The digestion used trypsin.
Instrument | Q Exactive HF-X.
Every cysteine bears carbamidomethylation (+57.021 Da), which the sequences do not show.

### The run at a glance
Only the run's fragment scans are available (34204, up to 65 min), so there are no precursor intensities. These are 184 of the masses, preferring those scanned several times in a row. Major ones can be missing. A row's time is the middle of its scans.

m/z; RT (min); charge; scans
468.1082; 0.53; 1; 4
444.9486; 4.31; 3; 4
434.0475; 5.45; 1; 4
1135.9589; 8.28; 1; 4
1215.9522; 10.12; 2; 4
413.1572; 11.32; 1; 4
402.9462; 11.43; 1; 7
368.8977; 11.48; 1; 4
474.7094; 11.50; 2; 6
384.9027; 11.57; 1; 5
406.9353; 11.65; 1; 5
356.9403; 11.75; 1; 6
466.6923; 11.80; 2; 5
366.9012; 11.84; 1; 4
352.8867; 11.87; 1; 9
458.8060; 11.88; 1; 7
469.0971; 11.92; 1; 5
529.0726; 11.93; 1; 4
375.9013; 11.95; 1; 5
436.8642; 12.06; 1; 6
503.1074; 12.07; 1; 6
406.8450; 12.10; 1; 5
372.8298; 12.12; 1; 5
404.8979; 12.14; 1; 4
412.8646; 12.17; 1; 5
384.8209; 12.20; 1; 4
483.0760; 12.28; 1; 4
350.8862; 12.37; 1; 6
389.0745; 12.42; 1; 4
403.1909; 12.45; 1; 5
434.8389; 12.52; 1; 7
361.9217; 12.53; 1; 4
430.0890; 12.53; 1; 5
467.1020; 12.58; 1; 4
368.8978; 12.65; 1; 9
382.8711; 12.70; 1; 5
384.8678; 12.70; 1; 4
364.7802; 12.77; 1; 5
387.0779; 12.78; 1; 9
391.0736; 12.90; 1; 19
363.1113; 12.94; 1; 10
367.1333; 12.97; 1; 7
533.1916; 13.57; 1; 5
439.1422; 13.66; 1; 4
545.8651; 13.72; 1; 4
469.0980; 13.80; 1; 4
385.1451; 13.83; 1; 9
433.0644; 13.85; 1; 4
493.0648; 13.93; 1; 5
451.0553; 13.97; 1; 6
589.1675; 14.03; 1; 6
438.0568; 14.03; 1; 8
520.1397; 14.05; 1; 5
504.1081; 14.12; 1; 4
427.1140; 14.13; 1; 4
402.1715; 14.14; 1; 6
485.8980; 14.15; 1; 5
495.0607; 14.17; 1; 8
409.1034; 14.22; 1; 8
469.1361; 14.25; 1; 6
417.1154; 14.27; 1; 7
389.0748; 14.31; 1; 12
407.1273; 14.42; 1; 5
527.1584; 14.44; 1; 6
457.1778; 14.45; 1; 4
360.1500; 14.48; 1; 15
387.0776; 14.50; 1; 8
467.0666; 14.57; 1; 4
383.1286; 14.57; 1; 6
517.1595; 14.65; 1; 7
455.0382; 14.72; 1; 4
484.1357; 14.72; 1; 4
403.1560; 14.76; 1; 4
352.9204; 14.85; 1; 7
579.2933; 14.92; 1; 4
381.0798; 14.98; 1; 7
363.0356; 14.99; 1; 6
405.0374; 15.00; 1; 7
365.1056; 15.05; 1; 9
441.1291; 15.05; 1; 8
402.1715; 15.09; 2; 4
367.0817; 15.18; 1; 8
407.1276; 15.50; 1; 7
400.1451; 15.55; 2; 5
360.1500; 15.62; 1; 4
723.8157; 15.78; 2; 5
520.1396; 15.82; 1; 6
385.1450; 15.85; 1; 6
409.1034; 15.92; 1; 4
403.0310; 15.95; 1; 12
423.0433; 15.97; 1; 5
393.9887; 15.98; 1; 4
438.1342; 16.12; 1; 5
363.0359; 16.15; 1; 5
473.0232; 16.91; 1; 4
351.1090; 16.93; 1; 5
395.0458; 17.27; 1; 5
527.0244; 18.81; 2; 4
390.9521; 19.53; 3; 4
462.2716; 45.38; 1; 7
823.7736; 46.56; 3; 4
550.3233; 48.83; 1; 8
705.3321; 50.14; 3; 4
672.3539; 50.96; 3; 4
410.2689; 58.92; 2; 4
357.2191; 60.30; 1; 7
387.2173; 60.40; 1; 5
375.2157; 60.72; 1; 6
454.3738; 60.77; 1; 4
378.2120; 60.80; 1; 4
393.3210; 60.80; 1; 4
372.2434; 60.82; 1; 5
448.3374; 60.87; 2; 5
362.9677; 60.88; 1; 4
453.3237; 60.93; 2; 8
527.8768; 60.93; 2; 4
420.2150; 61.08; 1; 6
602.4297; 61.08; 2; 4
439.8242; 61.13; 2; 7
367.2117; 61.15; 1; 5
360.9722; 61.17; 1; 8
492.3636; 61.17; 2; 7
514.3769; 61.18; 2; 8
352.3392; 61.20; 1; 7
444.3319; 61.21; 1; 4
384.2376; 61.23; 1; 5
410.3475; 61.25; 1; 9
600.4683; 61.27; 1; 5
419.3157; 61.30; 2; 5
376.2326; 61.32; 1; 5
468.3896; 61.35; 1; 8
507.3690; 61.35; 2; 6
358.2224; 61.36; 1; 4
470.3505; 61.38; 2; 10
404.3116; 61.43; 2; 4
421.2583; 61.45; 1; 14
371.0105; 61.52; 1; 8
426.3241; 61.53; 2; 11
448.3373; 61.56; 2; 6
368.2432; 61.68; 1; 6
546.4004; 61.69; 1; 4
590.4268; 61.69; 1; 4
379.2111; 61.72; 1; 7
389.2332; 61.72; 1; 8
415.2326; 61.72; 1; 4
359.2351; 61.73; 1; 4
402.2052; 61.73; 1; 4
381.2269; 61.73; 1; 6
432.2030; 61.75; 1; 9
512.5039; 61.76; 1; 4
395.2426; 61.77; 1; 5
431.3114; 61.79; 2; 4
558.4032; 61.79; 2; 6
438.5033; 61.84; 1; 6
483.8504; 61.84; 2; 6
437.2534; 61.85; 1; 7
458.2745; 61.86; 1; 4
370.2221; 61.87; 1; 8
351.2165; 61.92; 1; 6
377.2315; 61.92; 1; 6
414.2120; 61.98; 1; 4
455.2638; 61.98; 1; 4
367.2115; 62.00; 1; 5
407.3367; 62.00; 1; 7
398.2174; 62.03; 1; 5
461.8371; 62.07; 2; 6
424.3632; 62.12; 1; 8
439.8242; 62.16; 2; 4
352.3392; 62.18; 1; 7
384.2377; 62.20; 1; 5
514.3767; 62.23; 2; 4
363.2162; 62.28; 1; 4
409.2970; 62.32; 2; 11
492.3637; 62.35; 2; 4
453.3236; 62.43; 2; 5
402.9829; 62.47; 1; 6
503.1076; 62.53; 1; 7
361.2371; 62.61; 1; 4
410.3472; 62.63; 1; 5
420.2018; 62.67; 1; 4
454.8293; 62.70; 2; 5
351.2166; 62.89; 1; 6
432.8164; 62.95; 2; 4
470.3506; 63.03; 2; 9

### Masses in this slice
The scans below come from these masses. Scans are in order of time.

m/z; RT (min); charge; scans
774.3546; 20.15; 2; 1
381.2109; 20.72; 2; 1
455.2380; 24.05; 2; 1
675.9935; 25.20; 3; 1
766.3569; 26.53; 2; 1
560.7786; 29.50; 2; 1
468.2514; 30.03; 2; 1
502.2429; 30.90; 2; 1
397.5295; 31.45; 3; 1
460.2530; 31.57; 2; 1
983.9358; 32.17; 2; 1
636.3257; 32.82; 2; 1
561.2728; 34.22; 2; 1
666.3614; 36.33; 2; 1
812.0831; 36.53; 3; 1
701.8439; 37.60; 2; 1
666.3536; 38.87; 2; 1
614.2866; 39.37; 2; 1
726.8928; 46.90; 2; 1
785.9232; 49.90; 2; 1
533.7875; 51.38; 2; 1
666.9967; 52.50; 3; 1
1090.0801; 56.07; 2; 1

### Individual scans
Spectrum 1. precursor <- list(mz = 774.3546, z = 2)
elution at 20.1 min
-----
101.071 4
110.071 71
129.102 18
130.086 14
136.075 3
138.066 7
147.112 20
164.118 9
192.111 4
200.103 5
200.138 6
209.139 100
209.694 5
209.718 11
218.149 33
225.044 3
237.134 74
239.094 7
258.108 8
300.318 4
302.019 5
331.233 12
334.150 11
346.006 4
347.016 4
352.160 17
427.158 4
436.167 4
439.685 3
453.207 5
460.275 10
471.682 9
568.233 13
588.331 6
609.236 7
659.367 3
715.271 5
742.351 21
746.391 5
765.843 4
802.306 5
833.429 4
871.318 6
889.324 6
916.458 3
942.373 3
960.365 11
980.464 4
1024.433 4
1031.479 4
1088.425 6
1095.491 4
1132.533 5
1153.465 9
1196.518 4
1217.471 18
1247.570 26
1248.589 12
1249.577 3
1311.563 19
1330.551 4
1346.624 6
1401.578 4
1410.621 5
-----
Matched peaks:
y1 +K	147.112
y2 +A	218.149
y3 +I	331.233
y4 +E	460.275
y5 +Q	588.331
y6 +A	659.367
y7 +S	746.391
y8 +S	833.429
y9 +M(ox)	980.464
y10 +D	1095.491
y12 +DT	1311.563
y13 +V	1410.621
b2 +HV	237.134
b3 +D	352.160
b4 +T	453.207
b5 +D	568.233
b6 +M(ox)	715.271
b7 +S	802.306
b8 +S	889.324
b9 +A	960.365
b10 +Q	1088.425
b11 +E	1217.471
b11^2+	609.236
b12 +I	1330.551
b13 +A	1401.578
y1-H2O	129.102
y1-NH3	130.086
y2-H2O	200.138
y12-CH4SO	1247.570
b3-H2O	334.150
b8-H2O	871.318
b8-H2O^2+	436.167
b9-H2O^2+	471.682
b10-CH4SO	1024.433
b11-CH4SO	1153.465
a2	209.139
precursor-CH4SO^2+	742.351
precursor-NH3^2+	765.843
int(AQ)	200.103
int(QE)	258.108
immonium Q	101.071
immonium H	110.071
Top candidate: HVDTDM(ox)SSAQEIAK
Confidence: almost certain, 99%
Competing matches: none in contention

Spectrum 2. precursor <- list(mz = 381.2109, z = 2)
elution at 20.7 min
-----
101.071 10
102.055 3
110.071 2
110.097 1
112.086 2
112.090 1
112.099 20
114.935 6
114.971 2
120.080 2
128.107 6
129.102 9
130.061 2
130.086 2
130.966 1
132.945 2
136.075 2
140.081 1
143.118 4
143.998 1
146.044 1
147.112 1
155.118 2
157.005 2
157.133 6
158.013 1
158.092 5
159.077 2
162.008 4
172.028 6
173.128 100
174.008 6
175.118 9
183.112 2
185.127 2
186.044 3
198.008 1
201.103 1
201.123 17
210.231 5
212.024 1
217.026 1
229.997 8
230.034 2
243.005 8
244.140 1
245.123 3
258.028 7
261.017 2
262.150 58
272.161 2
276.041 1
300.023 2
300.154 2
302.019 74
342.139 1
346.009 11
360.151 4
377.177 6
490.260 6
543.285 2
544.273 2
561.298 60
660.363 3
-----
Matched peaks:
y1 +R	175.118
y2 +S	262.150
y3 +D	377.177
y4 +I	490.260
y5 +A	561.298
y6 +V	660.363
b2 +TV	201.123
b3 +A	272.161
y1-NH3	158.092
y2-H2O	244.140
y2-NH3	245.123
y3-NH3	360.151
y5-H2O	543.285
y5-NH3	544.273
b2-H2O	183.112
a2	173.128
int(AI-CO)	157.133
int(AI)	185.127
int(AID)	300.154
immonium R-NH3	112.086
Top candidate: TVAIDSR
Confidence: almost certain, 99%
Competing matches: none in contention

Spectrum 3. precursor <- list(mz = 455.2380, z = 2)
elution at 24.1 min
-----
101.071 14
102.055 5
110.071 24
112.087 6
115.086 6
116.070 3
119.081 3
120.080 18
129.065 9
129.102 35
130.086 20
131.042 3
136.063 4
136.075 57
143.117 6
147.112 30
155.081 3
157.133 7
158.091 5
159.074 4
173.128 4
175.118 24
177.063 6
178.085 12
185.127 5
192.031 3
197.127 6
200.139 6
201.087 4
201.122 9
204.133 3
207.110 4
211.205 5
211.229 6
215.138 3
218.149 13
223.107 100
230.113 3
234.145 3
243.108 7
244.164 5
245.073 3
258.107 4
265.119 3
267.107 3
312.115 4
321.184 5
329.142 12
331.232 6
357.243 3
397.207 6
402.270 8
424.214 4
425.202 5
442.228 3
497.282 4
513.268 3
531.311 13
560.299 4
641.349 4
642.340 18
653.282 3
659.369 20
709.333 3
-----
Matched peaks:
y1 +K	147.112
y2 +A	218.149
y3 +L	331.232
y4 +A	402.270
y5 +E	531.311
y6 +Q	659.369
y1-H2O	129.102
y1-NH3	130.086
y2-H2O	200.139
y2-NH3	201.122
y6-NH3	642.340
y6-H2O^2+	321.184
a2	223.107
int(AL-CO)	157.133
int(AL)	185.127
int(EA)	201.087
int(QE-CO)	230.113
int(QE)	258.107
int(QEA)	329.142
int(QEAL)	442.228
immonium Q	101.071
immonium E	102.055
immonium Y	136.075
Top candidate: SYQEALAK
Confidence: almost certain, 99%
Competing matches: none in contention

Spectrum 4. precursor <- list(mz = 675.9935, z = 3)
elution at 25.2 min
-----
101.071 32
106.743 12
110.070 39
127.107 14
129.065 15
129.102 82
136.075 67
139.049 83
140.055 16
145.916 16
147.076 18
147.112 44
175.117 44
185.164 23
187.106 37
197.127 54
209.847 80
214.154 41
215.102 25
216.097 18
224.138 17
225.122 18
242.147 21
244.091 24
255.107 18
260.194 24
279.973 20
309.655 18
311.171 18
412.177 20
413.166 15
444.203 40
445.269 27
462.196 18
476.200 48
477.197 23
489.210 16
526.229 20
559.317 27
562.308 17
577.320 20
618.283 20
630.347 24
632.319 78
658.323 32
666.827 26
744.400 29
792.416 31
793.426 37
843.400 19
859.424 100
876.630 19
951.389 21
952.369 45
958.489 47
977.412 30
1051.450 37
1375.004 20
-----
Matched peaks:
y1 +K	147.112
y2 +L	260.194
y4 +GQ	445.269
y5 +N	559.317
y6 +A	630.347
y7 +N	744.400
y8 +D	859.424
y9 +V	958.489
b2 +QI	242.147
y1-H2O	129.102
b2-H2O	224.138
b2-NH3	225.122
b5-H2O	618.283
b5-H2O^2+	309.655
b7-NH3^2+	412.177
b8-H2O	951.389
b8-NH3	952.369
b8-H2O^2+	476.200
b9-NH3	1051.450
b9-NH3^2+	526.229
a1	101.071
a2	214.154
immonium H	110.070
Top candidate: QIEQHM(ox)GEVVDNANGQLK
Confidence: almost certain, 99%
Competing matches: none in contention

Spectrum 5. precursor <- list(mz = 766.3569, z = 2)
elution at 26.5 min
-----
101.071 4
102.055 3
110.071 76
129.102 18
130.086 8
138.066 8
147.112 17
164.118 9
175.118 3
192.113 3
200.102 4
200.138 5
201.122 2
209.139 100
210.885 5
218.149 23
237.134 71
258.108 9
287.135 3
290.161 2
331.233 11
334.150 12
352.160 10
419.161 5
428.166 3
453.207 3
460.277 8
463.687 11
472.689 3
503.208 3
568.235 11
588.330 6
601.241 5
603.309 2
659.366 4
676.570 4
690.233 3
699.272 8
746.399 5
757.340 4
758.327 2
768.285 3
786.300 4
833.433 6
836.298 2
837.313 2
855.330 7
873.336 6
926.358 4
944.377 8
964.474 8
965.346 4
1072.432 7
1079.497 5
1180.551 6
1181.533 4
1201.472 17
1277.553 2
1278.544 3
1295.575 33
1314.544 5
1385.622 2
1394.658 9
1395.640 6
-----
Against scan 1, this peptide measures about 16.00 Da lighter. Recurring here: that scan's y1, y2, y3, y4, y5, y6, y7 and y8. Moved by the same mass: that scan's b6 to 699.272, b7 to 786.300, b8 to 873.336, b9 to 944.377, b10 to 1072.432.
Matched peaks:
y1 +K	147.112
y2 +A	218.149
y3 +I	331.233
y4 +E	460.277
y5 +Q	588.330
y6 +A	659.366
y7 +S	746.399
y8 +S	833.433
y9 +M	964.474
y10 +D	1079.497
y11 +T	1180.551
y12 +D	1295.575
y13 +V	1394.658
b2 +HV	237.134
b3 +D	352.160
b4 +T	453.207
b5 +D	568.235
b6 +M	699.272
b7 +S	786.300
b8 +S	873.336
b9 +A	944.377
b9^2+	472.689
b10 +Q	1072.432
b11 +E	1201.472
b11^2+	601.241
b12 +I	1314.544
y1-H2O	129.102
y1-NH3	130.086
y2-H2O	200.138
y2-NH3	201.122
y12-H2O	1277.553
y12-NH3	1278.544
b3-H2O	334.150
b7-H2O	768.285
b8-H2O	855.330
b8-H2O^2+	428.166
b9-H2O	926.358
b9-H2O^2+	463.687
a2	209.139
precursor-H2O^2+	757.340
int(AQ)	200.102
int(QE)	258.108
int(SAQ)	287.135
immonium Q	101.071
immonium E	102.055
immonium H	110.071
Top candidate: HVDTDMSSAQEIAK
Confidence: almost certain, 99%
Competing matches: none in contention

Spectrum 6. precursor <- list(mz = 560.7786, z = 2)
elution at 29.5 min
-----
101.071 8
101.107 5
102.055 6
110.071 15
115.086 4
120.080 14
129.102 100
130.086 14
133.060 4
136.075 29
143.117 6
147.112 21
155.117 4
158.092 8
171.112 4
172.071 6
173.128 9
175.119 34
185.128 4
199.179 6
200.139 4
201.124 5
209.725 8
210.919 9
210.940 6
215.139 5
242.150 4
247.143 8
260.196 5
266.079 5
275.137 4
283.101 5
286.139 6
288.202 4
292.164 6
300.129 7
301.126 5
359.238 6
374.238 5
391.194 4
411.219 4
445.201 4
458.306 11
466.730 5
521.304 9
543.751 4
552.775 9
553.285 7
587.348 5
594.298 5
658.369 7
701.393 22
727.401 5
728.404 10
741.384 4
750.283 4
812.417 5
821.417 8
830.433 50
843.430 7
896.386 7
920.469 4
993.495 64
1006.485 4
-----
Matched peaks:
y1 +K	147.112
y2 +L	260.196
y3 +N	374.238
y4 +F	521.304
y5 +H	658.369
y6 +Y	821.417
y6^2+	411.219
b2 +NG	172.071
b3 +Q	300.129
y1-H2O	129.102
y1-NH3	130.086
y7-NH3^2+	466.730
b3-NH3	283.101
immonium Q	101.071
immonium K	101.107
immonium H	110.071
immonium F	120.080
immonium Y	136.075
Top candidate: NGQYHFNLK
Confidence: almost certain, 99%
Competing matches: none in contention

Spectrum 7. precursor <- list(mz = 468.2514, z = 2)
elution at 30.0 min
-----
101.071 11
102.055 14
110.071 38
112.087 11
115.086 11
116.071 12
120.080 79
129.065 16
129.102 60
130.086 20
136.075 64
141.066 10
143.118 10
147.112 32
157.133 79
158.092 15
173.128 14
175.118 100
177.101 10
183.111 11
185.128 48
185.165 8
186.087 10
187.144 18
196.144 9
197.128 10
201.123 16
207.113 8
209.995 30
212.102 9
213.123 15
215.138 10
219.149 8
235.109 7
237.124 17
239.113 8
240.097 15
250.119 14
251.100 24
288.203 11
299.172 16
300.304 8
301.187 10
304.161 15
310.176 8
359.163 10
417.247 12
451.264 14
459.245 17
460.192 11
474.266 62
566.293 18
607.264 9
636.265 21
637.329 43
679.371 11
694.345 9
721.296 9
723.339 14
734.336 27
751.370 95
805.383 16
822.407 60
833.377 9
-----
Matched peaks:
y1 +R	175.118
y2 +E	304.161
y3 +L	417.247
y4 +G	474.266
y5 +Y	637.329
y6 +N	751.370
y7 +A	822.407
b2 +LA	185.128
b3 +N	299.172
y1-NH3	158.092
y7-NH3	805.383
a2	157.133
precursor-H2O^2+	459.245
int(AN)	186.087
immonium E	102.055
immonium R-NH3	112.087
immonium Y	136.075
Top candidate: LANYGLER
Confidence: almost certain, 99%
Competing matches: none in contention

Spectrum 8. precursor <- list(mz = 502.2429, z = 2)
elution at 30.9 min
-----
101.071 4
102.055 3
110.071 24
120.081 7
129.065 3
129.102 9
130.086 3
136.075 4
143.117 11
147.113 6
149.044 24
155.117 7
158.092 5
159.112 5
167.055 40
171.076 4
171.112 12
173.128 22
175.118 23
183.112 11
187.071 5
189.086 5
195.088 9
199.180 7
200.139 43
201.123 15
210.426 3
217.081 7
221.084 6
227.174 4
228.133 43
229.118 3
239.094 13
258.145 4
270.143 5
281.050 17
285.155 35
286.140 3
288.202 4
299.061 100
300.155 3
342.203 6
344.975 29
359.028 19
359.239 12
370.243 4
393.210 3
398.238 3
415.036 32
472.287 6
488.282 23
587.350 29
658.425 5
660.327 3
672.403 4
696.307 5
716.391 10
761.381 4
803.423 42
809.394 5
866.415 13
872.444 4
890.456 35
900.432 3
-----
Matched peaks:
y1 +R	175.118
y6	696.307
y7 +L	809.394
y8 +G	866.415
b2 +HG	195.088
y1-NH3	158.092
immonium E	102.055
immonium H	110.071
immonium F	120.081
Top candidate: HGLGFEGMR
Confidence: highly likely, 90%
Competing matches: none in contention

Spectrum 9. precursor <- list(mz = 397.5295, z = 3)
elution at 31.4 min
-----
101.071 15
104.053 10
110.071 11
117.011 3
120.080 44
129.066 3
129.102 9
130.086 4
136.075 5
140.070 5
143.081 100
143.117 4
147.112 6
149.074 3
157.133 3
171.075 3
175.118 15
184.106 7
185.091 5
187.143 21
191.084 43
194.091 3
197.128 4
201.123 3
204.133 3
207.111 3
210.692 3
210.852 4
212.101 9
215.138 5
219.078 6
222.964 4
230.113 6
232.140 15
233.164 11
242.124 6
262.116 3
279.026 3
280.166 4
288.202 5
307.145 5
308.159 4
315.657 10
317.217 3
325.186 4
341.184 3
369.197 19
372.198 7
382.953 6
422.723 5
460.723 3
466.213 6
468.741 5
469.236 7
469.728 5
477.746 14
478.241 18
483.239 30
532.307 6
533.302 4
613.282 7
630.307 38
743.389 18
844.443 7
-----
Matched peaks:
y1 +R	175.118
y2 +G	232.140
y3 +H	369.197
y4 +N	483.239
y4^2+	242.124
y5 +F	630.307
y5^2+	315.657
y6 +L	743.389
y6^2+	372.198
y7 +T	844.443
y7^2+	422.723
b2 +SM	219.078
y4-NH3	466.213
y5-NH3	613.282
y5-NH3^2+	307.145
y8-H2O^2+	477.746
y8-NH3^2+	478.241
a2	191.084
int(TL-CO)	187.143
int(TL-H2O)	197.128
int(QT-H2O)	212.101
int(TL)	215.138
int(QT)	230.113
int(FN)	262.116
immonium Q	101.071
immonium M	104.053
immonium H	110.071
immonium F	120.080
Top candidate: SMQTLFNHGR
Confidence: almost certain, 99%
Competing matches: none in contention

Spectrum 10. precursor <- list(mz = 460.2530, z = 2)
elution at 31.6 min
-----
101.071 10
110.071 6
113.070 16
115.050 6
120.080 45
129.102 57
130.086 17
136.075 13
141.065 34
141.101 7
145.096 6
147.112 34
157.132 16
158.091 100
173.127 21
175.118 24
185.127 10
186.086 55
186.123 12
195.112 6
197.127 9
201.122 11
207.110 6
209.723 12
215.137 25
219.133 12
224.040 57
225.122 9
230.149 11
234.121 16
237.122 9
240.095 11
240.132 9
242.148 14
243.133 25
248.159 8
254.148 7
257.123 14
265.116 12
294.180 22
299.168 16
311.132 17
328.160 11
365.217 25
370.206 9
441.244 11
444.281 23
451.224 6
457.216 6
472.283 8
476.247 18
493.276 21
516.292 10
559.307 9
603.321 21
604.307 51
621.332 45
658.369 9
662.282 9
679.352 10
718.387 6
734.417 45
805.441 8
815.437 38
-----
Matched peaks:
y1 +K	147.112
y2 +F	294.180
y3 +A	365.217
y4 +Q	493.276
y5 +Q	621.332
y6 +I	734.417
y7 +A	805.441
b2 +NA	186.086
b3 +I	299.168
y1-H2O	129.102
y1-NH3	130.086
y4-NH3	476.247
y5-NH3	604.307
a2	158.091
int(AI-CO)	157.132
int(AI)	185.127
int(IQ)	242.148
int(QQ)	257.123
int(QQA)	328.160
int(IQQ)	370.206
int(AIQQ)	441.244
immonium Q	101.071
immonium F	120.080
Top candidate: NAIQQAFK
Confidence: almost certain, 99%
Competing matches: none in contention

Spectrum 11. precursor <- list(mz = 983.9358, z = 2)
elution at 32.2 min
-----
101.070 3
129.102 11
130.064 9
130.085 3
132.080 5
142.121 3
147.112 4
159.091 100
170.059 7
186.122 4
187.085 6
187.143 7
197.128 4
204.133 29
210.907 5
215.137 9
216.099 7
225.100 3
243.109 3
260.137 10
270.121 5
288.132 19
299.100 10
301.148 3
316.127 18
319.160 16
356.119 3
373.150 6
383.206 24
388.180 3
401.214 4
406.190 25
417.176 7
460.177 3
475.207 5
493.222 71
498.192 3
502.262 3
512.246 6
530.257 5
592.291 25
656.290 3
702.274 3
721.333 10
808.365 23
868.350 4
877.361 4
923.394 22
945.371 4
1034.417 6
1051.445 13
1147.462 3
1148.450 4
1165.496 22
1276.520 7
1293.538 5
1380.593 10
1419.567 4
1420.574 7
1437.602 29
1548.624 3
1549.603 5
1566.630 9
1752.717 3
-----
Matched peaks:
y1 +K	147.112
y2 +G	204.133
y3 +D	319.160
y4 +S	406.190
y5 +S	493.222
y6 +V	592.291
y7 +E	721.333
y8 +S	808.365
y9 +D	923.394
y10 +Q	1051.445
y11 +N	1165.496
y12 +Q	1293.538
y13 +S	1380.593
y14 +G	1437.602
y15 +E	1566.630
y16 +W	1752.717
b2 +LT	215.137
b3 +W	401.214
b4 +E	530.257
y1-H2O	129.102
y1-NH3	130.085
y2-H2O	186.122
y3-H2O	301.148
y4-H2O	388.180
y5-H2O	475.207
y10-NH3	1034.417
y12-NH3	1276.520
y14-NH3	1420.574
y15-H2O	1548.624
y15-NH3	1549.603
y16-NH3^2+	868.350
b2-H2O	197.128
b3-H2O	383.206
b4-H2O	512.246
a2	187.143
a4	502.262
int(SQ)	216.099
int(QN)	243.109
int(TW-CO)	260.137
int(TW-H2O)	270.121
int(TW)	288.132
int(WE)	316.127
int(WEG)	373.150
int(TWE)	417.176
int(WEGS)	460.177
immonium Q	101.070
immonium W	159.091
Top candidate: LTWEGSQNQDSEVSSDGK
Confidence: almost certain, 99%
Competing matches: none in contention

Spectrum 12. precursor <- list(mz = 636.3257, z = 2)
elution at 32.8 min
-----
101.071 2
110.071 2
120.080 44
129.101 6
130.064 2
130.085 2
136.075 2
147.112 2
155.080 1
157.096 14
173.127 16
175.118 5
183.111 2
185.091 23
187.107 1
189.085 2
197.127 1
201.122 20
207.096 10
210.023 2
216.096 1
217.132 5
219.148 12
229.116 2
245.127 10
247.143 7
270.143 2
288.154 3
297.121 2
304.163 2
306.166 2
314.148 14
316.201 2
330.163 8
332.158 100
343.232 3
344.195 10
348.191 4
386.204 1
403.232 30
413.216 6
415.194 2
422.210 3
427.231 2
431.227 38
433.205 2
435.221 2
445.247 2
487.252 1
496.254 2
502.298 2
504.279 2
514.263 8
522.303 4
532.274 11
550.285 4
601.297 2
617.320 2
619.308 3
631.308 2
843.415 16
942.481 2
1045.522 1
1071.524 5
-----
Matched peaks:
y1 +R	175.118
y4 +EVV	502.298
y5 +D	617.320
y7 +PE	843.415
y7^2+	422.210
y8 +V	942.481
y9 +E	1071.524
b2 +TV	201.122
b3 +E	330.163
b2-H2O	183.111
a2	173.127
Top candidate: TVEVPEDEVVR
Confidence: more likely than not, 75%
Competing matches: none in contention

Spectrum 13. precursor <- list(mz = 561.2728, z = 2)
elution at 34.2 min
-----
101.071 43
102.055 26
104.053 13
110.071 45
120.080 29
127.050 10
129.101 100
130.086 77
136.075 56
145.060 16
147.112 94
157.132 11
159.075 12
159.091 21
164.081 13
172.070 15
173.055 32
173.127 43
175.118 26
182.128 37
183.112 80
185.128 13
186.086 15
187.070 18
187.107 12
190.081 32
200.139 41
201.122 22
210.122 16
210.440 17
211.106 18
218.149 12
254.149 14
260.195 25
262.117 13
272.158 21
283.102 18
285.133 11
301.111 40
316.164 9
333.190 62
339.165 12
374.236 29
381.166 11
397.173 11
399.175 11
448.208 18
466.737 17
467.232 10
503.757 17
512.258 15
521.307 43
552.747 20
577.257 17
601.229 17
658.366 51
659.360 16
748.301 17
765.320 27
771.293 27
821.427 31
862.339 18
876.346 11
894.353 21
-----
Against scan 6, the neutral mass is about 0.99 Da heavier. Shared peaks include scan 6's y1, y2, y3, y4, y5 and y6. Moved by the same mass: that scan's b2 to 173.055, b3 to 301.111.
Matched peaks:
y1 +K	147.112
y2 +L	260.195
y3 +N	374.236
y4 +F	521.307
y5 +H	658.366
y6 +Y	821.427
y8^2+ +GQ	503.757
b2 +N(deam)G	173.055
b3 +Q	301.111
b5 +YH	601.229
b6 +F	748.301
b7 +N	862.339
y1-H2O	129.101
y1-NH3	130.086
y7-NH3^2+	466.737
b3-H2O	283.102
a2	145.060
precursor-NH3^2+	552.747
int(HFN)	399.175
int(HFNL)	512.258
immonium Q	101.071
immonium H	110.071
immonium F	120.080
immonium Y	136.075
Top candidate: N(deam)GQYHFNLK
Confidence: almost certain, 99%
Competing matches: none in contention

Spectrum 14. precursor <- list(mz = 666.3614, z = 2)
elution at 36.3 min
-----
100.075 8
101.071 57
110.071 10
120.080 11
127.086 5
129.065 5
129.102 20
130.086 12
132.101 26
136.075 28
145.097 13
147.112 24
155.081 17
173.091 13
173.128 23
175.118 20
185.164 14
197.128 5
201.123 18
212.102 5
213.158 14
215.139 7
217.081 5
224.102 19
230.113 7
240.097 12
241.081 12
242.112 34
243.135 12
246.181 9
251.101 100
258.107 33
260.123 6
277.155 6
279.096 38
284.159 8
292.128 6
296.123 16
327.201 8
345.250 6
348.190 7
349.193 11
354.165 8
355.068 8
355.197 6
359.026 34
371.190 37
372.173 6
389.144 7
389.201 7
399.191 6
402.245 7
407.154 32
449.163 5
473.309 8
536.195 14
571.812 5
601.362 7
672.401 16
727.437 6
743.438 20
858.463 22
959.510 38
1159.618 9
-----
Matched peaks:
y1 +K	147.112
y2 +V	246.181
y3 +V	345.250
y4 +Q	473.309
y5 +Q	601.362
y6 +A	672.401
y7 +A	743.438
y8 +D	858.463
y9 +T	959.510
y11 +SL	1159.618
b2 +AT	173.091
b3 +S	260.123
y1-H2O	129.102
y1-NH3	130.086
b2-H2O	155.081
b3-H2O	242.112
b4-H2O	355.197
a2	145.097
int(DAA)	258.107
int(QVV)	327.201
immonium Q	101.071
Top candidate: ATSLTDAAQQVVK
Confidence: almost certain, 99%
Competing matches: none in contention

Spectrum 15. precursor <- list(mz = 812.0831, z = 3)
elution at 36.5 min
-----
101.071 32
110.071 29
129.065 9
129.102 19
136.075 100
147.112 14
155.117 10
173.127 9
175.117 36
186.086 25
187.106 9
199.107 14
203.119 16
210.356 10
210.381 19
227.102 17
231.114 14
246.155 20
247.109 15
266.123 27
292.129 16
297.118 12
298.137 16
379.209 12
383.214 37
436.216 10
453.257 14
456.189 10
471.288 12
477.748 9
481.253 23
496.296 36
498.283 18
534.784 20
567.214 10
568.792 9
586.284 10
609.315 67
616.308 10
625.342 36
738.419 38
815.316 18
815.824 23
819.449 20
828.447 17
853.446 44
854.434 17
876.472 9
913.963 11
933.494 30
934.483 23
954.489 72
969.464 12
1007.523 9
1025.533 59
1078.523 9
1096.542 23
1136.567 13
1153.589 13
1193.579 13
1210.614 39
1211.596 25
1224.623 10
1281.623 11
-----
Matched peaks:
y1 +R	175.117
y2 +A	246.155
y3 +H	383.214
y4 +I	496.296
y5 +E	625.342
y6 +I	738.419
y7 +D	853.446
y8 +T	954.489
y8^2+	477.748
y9 +A	1025.533
y10 +Q	1153.589
y11 +G	1210.614
b2 +VM	231.114
b4 +IH	481.253
b5 +Q	609.315
b7 +PL	819.449
b8 +G	876.472
b9 +G	933.494
b10 +Y	1096.542
b11 +Q	1224.623
b12 +G	1281.623
y9-H2O	1007.523
y10-NH3	1136.567
y10-NH3^2+	568.792
y11-NH3	1193.579
b10-H2O	1078.523
a2	203.119
int(QG)	186.086
int(HQ)	266.123
int(YQ)	292.129
int(IHQ)	379.209
int(PLGGYQ)	616.308
immonium Q	101.071
immonium H	110.071
immonium Y	136.075
Top candidate: VMIHQPLGGYQGQATDIEIHAR
Confidence: almost certain, 99%
Competing matches: none in contention

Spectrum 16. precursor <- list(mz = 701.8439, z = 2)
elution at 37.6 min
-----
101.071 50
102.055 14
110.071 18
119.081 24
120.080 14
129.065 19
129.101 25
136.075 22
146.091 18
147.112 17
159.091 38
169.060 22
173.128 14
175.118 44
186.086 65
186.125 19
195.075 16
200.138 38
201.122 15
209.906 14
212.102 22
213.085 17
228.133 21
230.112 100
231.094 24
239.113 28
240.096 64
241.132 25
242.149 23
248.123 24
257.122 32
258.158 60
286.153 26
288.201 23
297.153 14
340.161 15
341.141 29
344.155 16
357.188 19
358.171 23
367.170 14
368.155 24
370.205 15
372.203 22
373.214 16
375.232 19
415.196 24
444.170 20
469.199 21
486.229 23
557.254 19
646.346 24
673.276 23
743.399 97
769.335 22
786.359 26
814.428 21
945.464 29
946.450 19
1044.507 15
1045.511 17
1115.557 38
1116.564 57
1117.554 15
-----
Matched peaks:
y2 +QT	248.123
b2 +TQ	230.112
b3 +N	344.155
b4 +A	415.196
b6 +EE	673.276
b7 +I	786.359
y1-H2O	102.055
y2-NH3	231.094
y3-H2O	358.171
y4-H2O	486.229
b2-H2O	212.102
b2-NH3	213.085
b7-NH3	769.335
int(IQQ)	370.205
int(NAEE)	444.170
immonium Q	101.071
Top candidate: TQNAEEIIQQQT
Confidence: almost certain, 99%
Competing matches: none in contention

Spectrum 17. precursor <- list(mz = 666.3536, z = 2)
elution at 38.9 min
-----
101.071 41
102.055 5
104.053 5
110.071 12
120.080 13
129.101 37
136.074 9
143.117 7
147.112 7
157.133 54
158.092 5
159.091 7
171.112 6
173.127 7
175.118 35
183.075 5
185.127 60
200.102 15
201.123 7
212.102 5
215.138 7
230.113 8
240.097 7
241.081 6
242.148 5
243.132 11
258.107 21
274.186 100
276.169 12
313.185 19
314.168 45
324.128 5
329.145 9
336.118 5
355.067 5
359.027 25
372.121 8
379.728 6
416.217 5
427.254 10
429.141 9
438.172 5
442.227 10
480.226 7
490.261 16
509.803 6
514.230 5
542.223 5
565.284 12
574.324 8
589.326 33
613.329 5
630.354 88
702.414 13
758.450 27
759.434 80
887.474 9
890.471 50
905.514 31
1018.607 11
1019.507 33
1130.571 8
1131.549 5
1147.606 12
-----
Matched peaks:
y1 +R	175.118
y2 +V	274.186
y4 +TD	490.261
y5 +V	589.326
y6 +I	702.414
y7 +G	759.434
y8 +M	890.471
y9 +E	1019.507
b2 +LA	185.127
b3 +Q	313.185
b4 +E	442.227
y1-NH3	158.092
y10-H2O^2+	565.284
a2	157.133
int(GI-CO)	143.117
int(GI)	171.112
int(VT-CO)	173.127
int(AQ)	200.102
int(VT)	201.123
int(QE-CO)	230.113
int(QE-H2O)	240.097
int(QE)	258.107
int(AQE)	329.145
immonium Q	101.071
immonium E	102.055
immonium M	104.053
Top candidate: LAQEMGIVTDVR
Confidence: almost certain, 99%
Competing matches: none in contention

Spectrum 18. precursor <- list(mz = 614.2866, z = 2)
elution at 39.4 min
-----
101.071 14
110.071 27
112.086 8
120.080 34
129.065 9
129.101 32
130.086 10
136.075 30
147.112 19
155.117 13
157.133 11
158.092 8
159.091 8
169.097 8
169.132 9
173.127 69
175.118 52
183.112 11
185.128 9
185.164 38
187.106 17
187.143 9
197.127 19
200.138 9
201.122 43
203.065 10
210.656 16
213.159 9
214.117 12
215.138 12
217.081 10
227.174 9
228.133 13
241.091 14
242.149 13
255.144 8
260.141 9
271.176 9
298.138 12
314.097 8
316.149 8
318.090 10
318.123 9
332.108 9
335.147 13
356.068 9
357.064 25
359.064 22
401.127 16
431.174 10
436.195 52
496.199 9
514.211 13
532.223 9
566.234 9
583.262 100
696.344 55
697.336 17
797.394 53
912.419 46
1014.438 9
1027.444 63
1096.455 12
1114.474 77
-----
Matched peaks:
y1 +R	175.118
y2 +C	335.147
y3 +T	436.195
y4 +F	583.262
y5 +L	696.344
y6 +T	797.394
y7 +D	912.419
y8 +D	1027.444
y9 +S	1114.474
b2 +LS	201.122
b3 +D	316.149
b4 +D	431.174
b5 +T	532.223
y1-NH3	158.092
y2-NH3	318.123
y4-NH3	566.234
b2-H2O	183.112
b3-H2O	298.138
b5-H2O	514.211
a2	173.127
int(TL-CO)	187.143
int(TL-H2O)	197.127
int(SD)	203.065
int(TL)	215.138
int(DT)	217.081
int(DDT-H2O)	314.097
int(SDD)	318.090
int(DDT)	332.108
immonium R-NH3	112.086
immonium F	120.080
Top candidate: LSDDTLFTCR
Confidence: almost certain, 99%
Competing matches: none in contention

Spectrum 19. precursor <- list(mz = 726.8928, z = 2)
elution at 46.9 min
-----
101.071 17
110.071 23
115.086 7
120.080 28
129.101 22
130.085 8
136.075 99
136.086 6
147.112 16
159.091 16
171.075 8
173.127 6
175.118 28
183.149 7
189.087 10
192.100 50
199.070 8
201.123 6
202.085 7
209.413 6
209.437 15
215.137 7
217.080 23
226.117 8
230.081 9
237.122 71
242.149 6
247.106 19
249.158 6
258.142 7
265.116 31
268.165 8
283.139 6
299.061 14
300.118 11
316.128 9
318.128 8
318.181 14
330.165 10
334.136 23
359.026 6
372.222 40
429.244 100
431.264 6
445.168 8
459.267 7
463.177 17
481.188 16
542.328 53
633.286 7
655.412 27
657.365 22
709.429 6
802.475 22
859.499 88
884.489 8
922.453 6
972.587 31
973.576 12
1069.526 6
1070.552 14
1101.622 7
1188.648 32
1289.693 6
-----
Matched peaks:
y1 +K	147.112
y3 +PQ	372.222
y4 +G	429.244
y5 +I	542.328
y6 +I	655.412
y7 +F	802.475
y8 +G	859.499
y9 +I	972.587
y10 +E	1101.622
y11 +S	1188.648
y12 +T	1289.693
b2 +YT	265.116
b4 +SE	481.188
y1-H2O	129.101
y1-NH3	130.085
y2-NH3	258.142
b2-H2O	247.106
b3-H2O	334.136
b4-H2O	463.177
b6-H2O	633.286
a2	237.122
int(TS-H2O)	171.075
int(TS)	189.087
int(SE-H2O)	199.070
int(SE)	217.080
int(PQ)	226.117
int(IGP)	268.165
int(GPQ)	283.139
int(TSE-H2O)	300.118
int(TSE)	318.128
int(IGF)	318.181
int(SEI)	330.165
int(IGFI)	431.264
immonium Q	101.071
immonium F	120.080
immonium Y	136.075
Top candidate: YTSEIGFIIGPQK
Confidence: almost certain, 99%
Competing matches: none in contention

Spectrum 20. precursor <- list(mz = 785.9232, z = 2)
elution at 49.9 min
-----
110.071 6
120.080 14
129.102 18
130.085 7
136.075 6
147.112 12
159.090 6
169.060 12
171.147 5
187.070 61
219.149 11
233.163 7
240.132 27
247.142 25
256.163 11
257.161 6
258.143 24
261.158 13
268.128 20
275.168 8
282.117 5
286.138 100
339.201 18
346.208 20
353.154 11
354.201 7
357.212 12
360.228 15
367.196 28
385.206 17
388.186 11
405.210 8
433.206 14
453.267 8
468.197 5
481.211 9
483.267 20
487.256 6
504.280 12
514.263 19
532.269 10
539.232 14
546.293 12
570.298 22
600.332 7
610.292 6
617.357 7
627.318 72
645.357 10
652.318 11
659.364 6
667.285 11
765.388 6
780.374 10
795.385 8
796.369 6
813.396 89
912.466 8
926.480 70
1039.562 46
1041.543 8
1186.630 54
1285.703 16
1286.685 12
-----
Matched peaks:
y1 +K	147.112
y2 +Q	275.168
y3 +A	346.208
y4 +H	483.267
y5 +S	570.298
y6 +G	627.318
y7 +W	813.396
y8 +L	926.480
y9 +L	1039.562
y10 +F	1186.630
y11 +V	1285.703
b2 +EG	187.070
b3 +V	286.138
b4 +V	385.206
b5 +F	532.269
b6 +L	645.357
y1-H2O	129.102
y1-NH3	130.085
y2-H2O	257.161
y6-NH3	610.292
y7-H2O	795.385
y7-NH3	796.369
b2-H2O	169.060
b3-H2O	268.128
b4-H2O	367.196
b5-H2O	514.263
a3	258.143
a4	357.212
a5	504.280
int(VF-CO)	219.149
int(FL-CO)	233.163
int(VF)	247.142
int(GVV)	256.163
int(FL)	261.158
int(GSH)	282.117
int(GSHA)	353.154
int(VFL)	360.228
int(WGSH)	468.197
immonium H	110.071
immonium F	120.080
immonium W	159.090
Top candidate: EGVVFLLWGSHAQK
Confidence: almost certain, 99%
Competing matches: none in contention

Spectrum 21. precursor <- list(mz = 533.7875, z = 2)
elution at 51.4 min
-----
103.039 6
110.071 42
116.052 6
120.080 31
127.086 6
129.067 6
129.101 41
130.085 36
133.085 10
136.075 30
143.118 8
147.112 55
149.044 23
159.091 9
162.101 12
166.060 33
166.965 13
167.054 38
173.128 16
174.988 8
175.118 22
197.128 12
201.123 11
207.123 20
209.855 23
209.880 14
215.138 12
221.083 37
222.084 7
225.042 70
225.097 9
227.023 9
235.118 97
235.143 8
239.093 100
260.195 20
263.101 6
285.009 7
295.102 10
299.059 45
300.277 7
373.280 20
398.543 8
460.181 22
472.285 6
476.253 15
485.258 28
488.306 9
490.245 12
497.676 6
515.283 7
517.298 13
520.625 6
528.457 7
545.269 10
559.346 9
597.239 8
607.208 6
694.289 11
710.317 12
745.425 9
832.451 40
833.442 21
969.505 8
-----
Matched peaks:
y1 +K	147.112
y2 +L	260.195
y3 +L	373.280
y4 +D	488.306
y5 +A	559.346
y6 +W	745.425
y7 +S	832.451
y8 +H	969.505
y8^2+	485.258
b2 +PH	235.118
b6	694.289
y1-H2O	129.101
y1-NH3	130.085
y8-H2O^2+	476.253
a2	207.123
int(SWAD)	460.181
immonium H	110.071
immonium W	159.091
Top candidate: PHSWADLLK
Confidence: almost certain, 99%
Competing matches: none in contention

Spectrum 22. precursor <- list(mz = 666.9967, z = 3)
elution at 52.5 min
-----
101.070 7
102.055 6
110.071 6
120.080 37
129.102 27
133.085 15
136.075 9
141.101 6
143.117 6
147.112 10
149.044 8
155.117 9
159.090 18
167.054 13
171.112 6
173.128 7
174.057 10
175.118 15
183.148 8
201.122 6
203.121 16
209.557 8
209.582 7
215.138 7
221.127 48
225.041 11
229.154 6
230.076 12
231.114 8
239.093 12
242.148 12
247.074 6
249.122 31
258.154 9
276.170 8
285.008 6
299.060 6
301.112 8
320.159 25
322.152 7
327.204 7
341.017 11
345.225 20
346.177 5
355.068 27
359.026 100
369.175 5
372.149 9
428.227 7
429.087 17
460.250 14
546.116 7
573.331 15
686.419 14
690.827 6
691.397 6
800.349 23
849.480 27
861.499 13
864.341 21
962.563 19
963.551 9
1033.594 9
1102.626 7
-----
Matched peaks:
y1 +R	175.118
y2 +M(ox)	322.152
y7	864.341
y12^2+	690.827
b2 +TF	249.122
b3 +A	320.159
y2-CH4SO	258.154
y7-CH4SO	800.349
b2-H2O	231.114
a2	221.127
int(GLA)	242.148
int(ALWG)	428.227
immonium F	120.080
immonium W	159.090
Top candidate: TFALWGLAFKPNTDDM(ox)R
Confidence: more likely than not, 70%
Competing matches: none in contention

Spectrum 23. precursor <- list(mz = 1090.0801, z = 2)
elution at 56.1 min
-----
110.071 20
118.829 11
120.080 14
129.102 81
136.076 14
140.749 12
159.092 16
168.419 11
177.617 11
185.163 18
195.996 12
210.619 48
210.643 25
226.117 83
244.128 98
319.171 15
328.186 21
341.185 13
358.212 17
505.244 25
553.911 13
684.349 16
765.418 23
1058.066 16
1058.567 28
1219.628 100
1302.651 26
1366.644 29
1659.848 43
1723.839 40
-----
Matched peaks: no assignments
Top candidate: no confident match

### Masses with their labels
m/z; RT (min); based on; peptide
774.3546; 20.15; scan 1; HVDTDM(ox)SSAQEIAK
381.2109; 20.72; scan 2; TVAIDSR
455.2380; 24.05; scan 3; SYQEALAK
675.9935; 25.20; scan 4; QIEQHM(ox)GEVVDNANGQLK
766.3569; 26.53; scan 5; HVDTDMSSAQEIAK
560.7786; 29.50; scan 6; NGQYHFNLK
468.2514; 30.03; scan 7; LANYGLER
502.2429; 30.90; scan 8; HGLGFEGMR
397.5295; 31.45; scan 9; SMQTLFNHGR
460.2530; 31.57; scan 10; NAIQQAFK
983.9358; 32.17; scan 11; LTWEGSQNQDSEVSSDGK
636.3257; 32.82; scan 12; TVEVPEDEVVR (uncertain)
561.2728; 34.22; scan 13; N(deam)GQYHFNLK
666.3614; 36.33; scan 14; ATSLTDAAQQVVK
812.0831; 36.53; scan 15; VMIHQPLGGYQGQATDIEIHAR
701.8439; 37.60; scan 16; TQNAEEIIQQQT
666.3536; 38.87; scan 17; LAQEMGIVTDVR
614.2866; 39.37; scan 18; LSDDTLFTCR
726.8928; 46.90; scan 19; YTSEIGFIIGPQK
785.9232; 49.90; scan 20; EGVVFLLWGSHAQK
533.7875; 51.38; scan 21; PHSWADLLK
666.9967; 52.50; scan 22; TFALWGLAFKPNTDDM(ox)R (uncertain)
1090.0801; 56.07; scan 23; unknown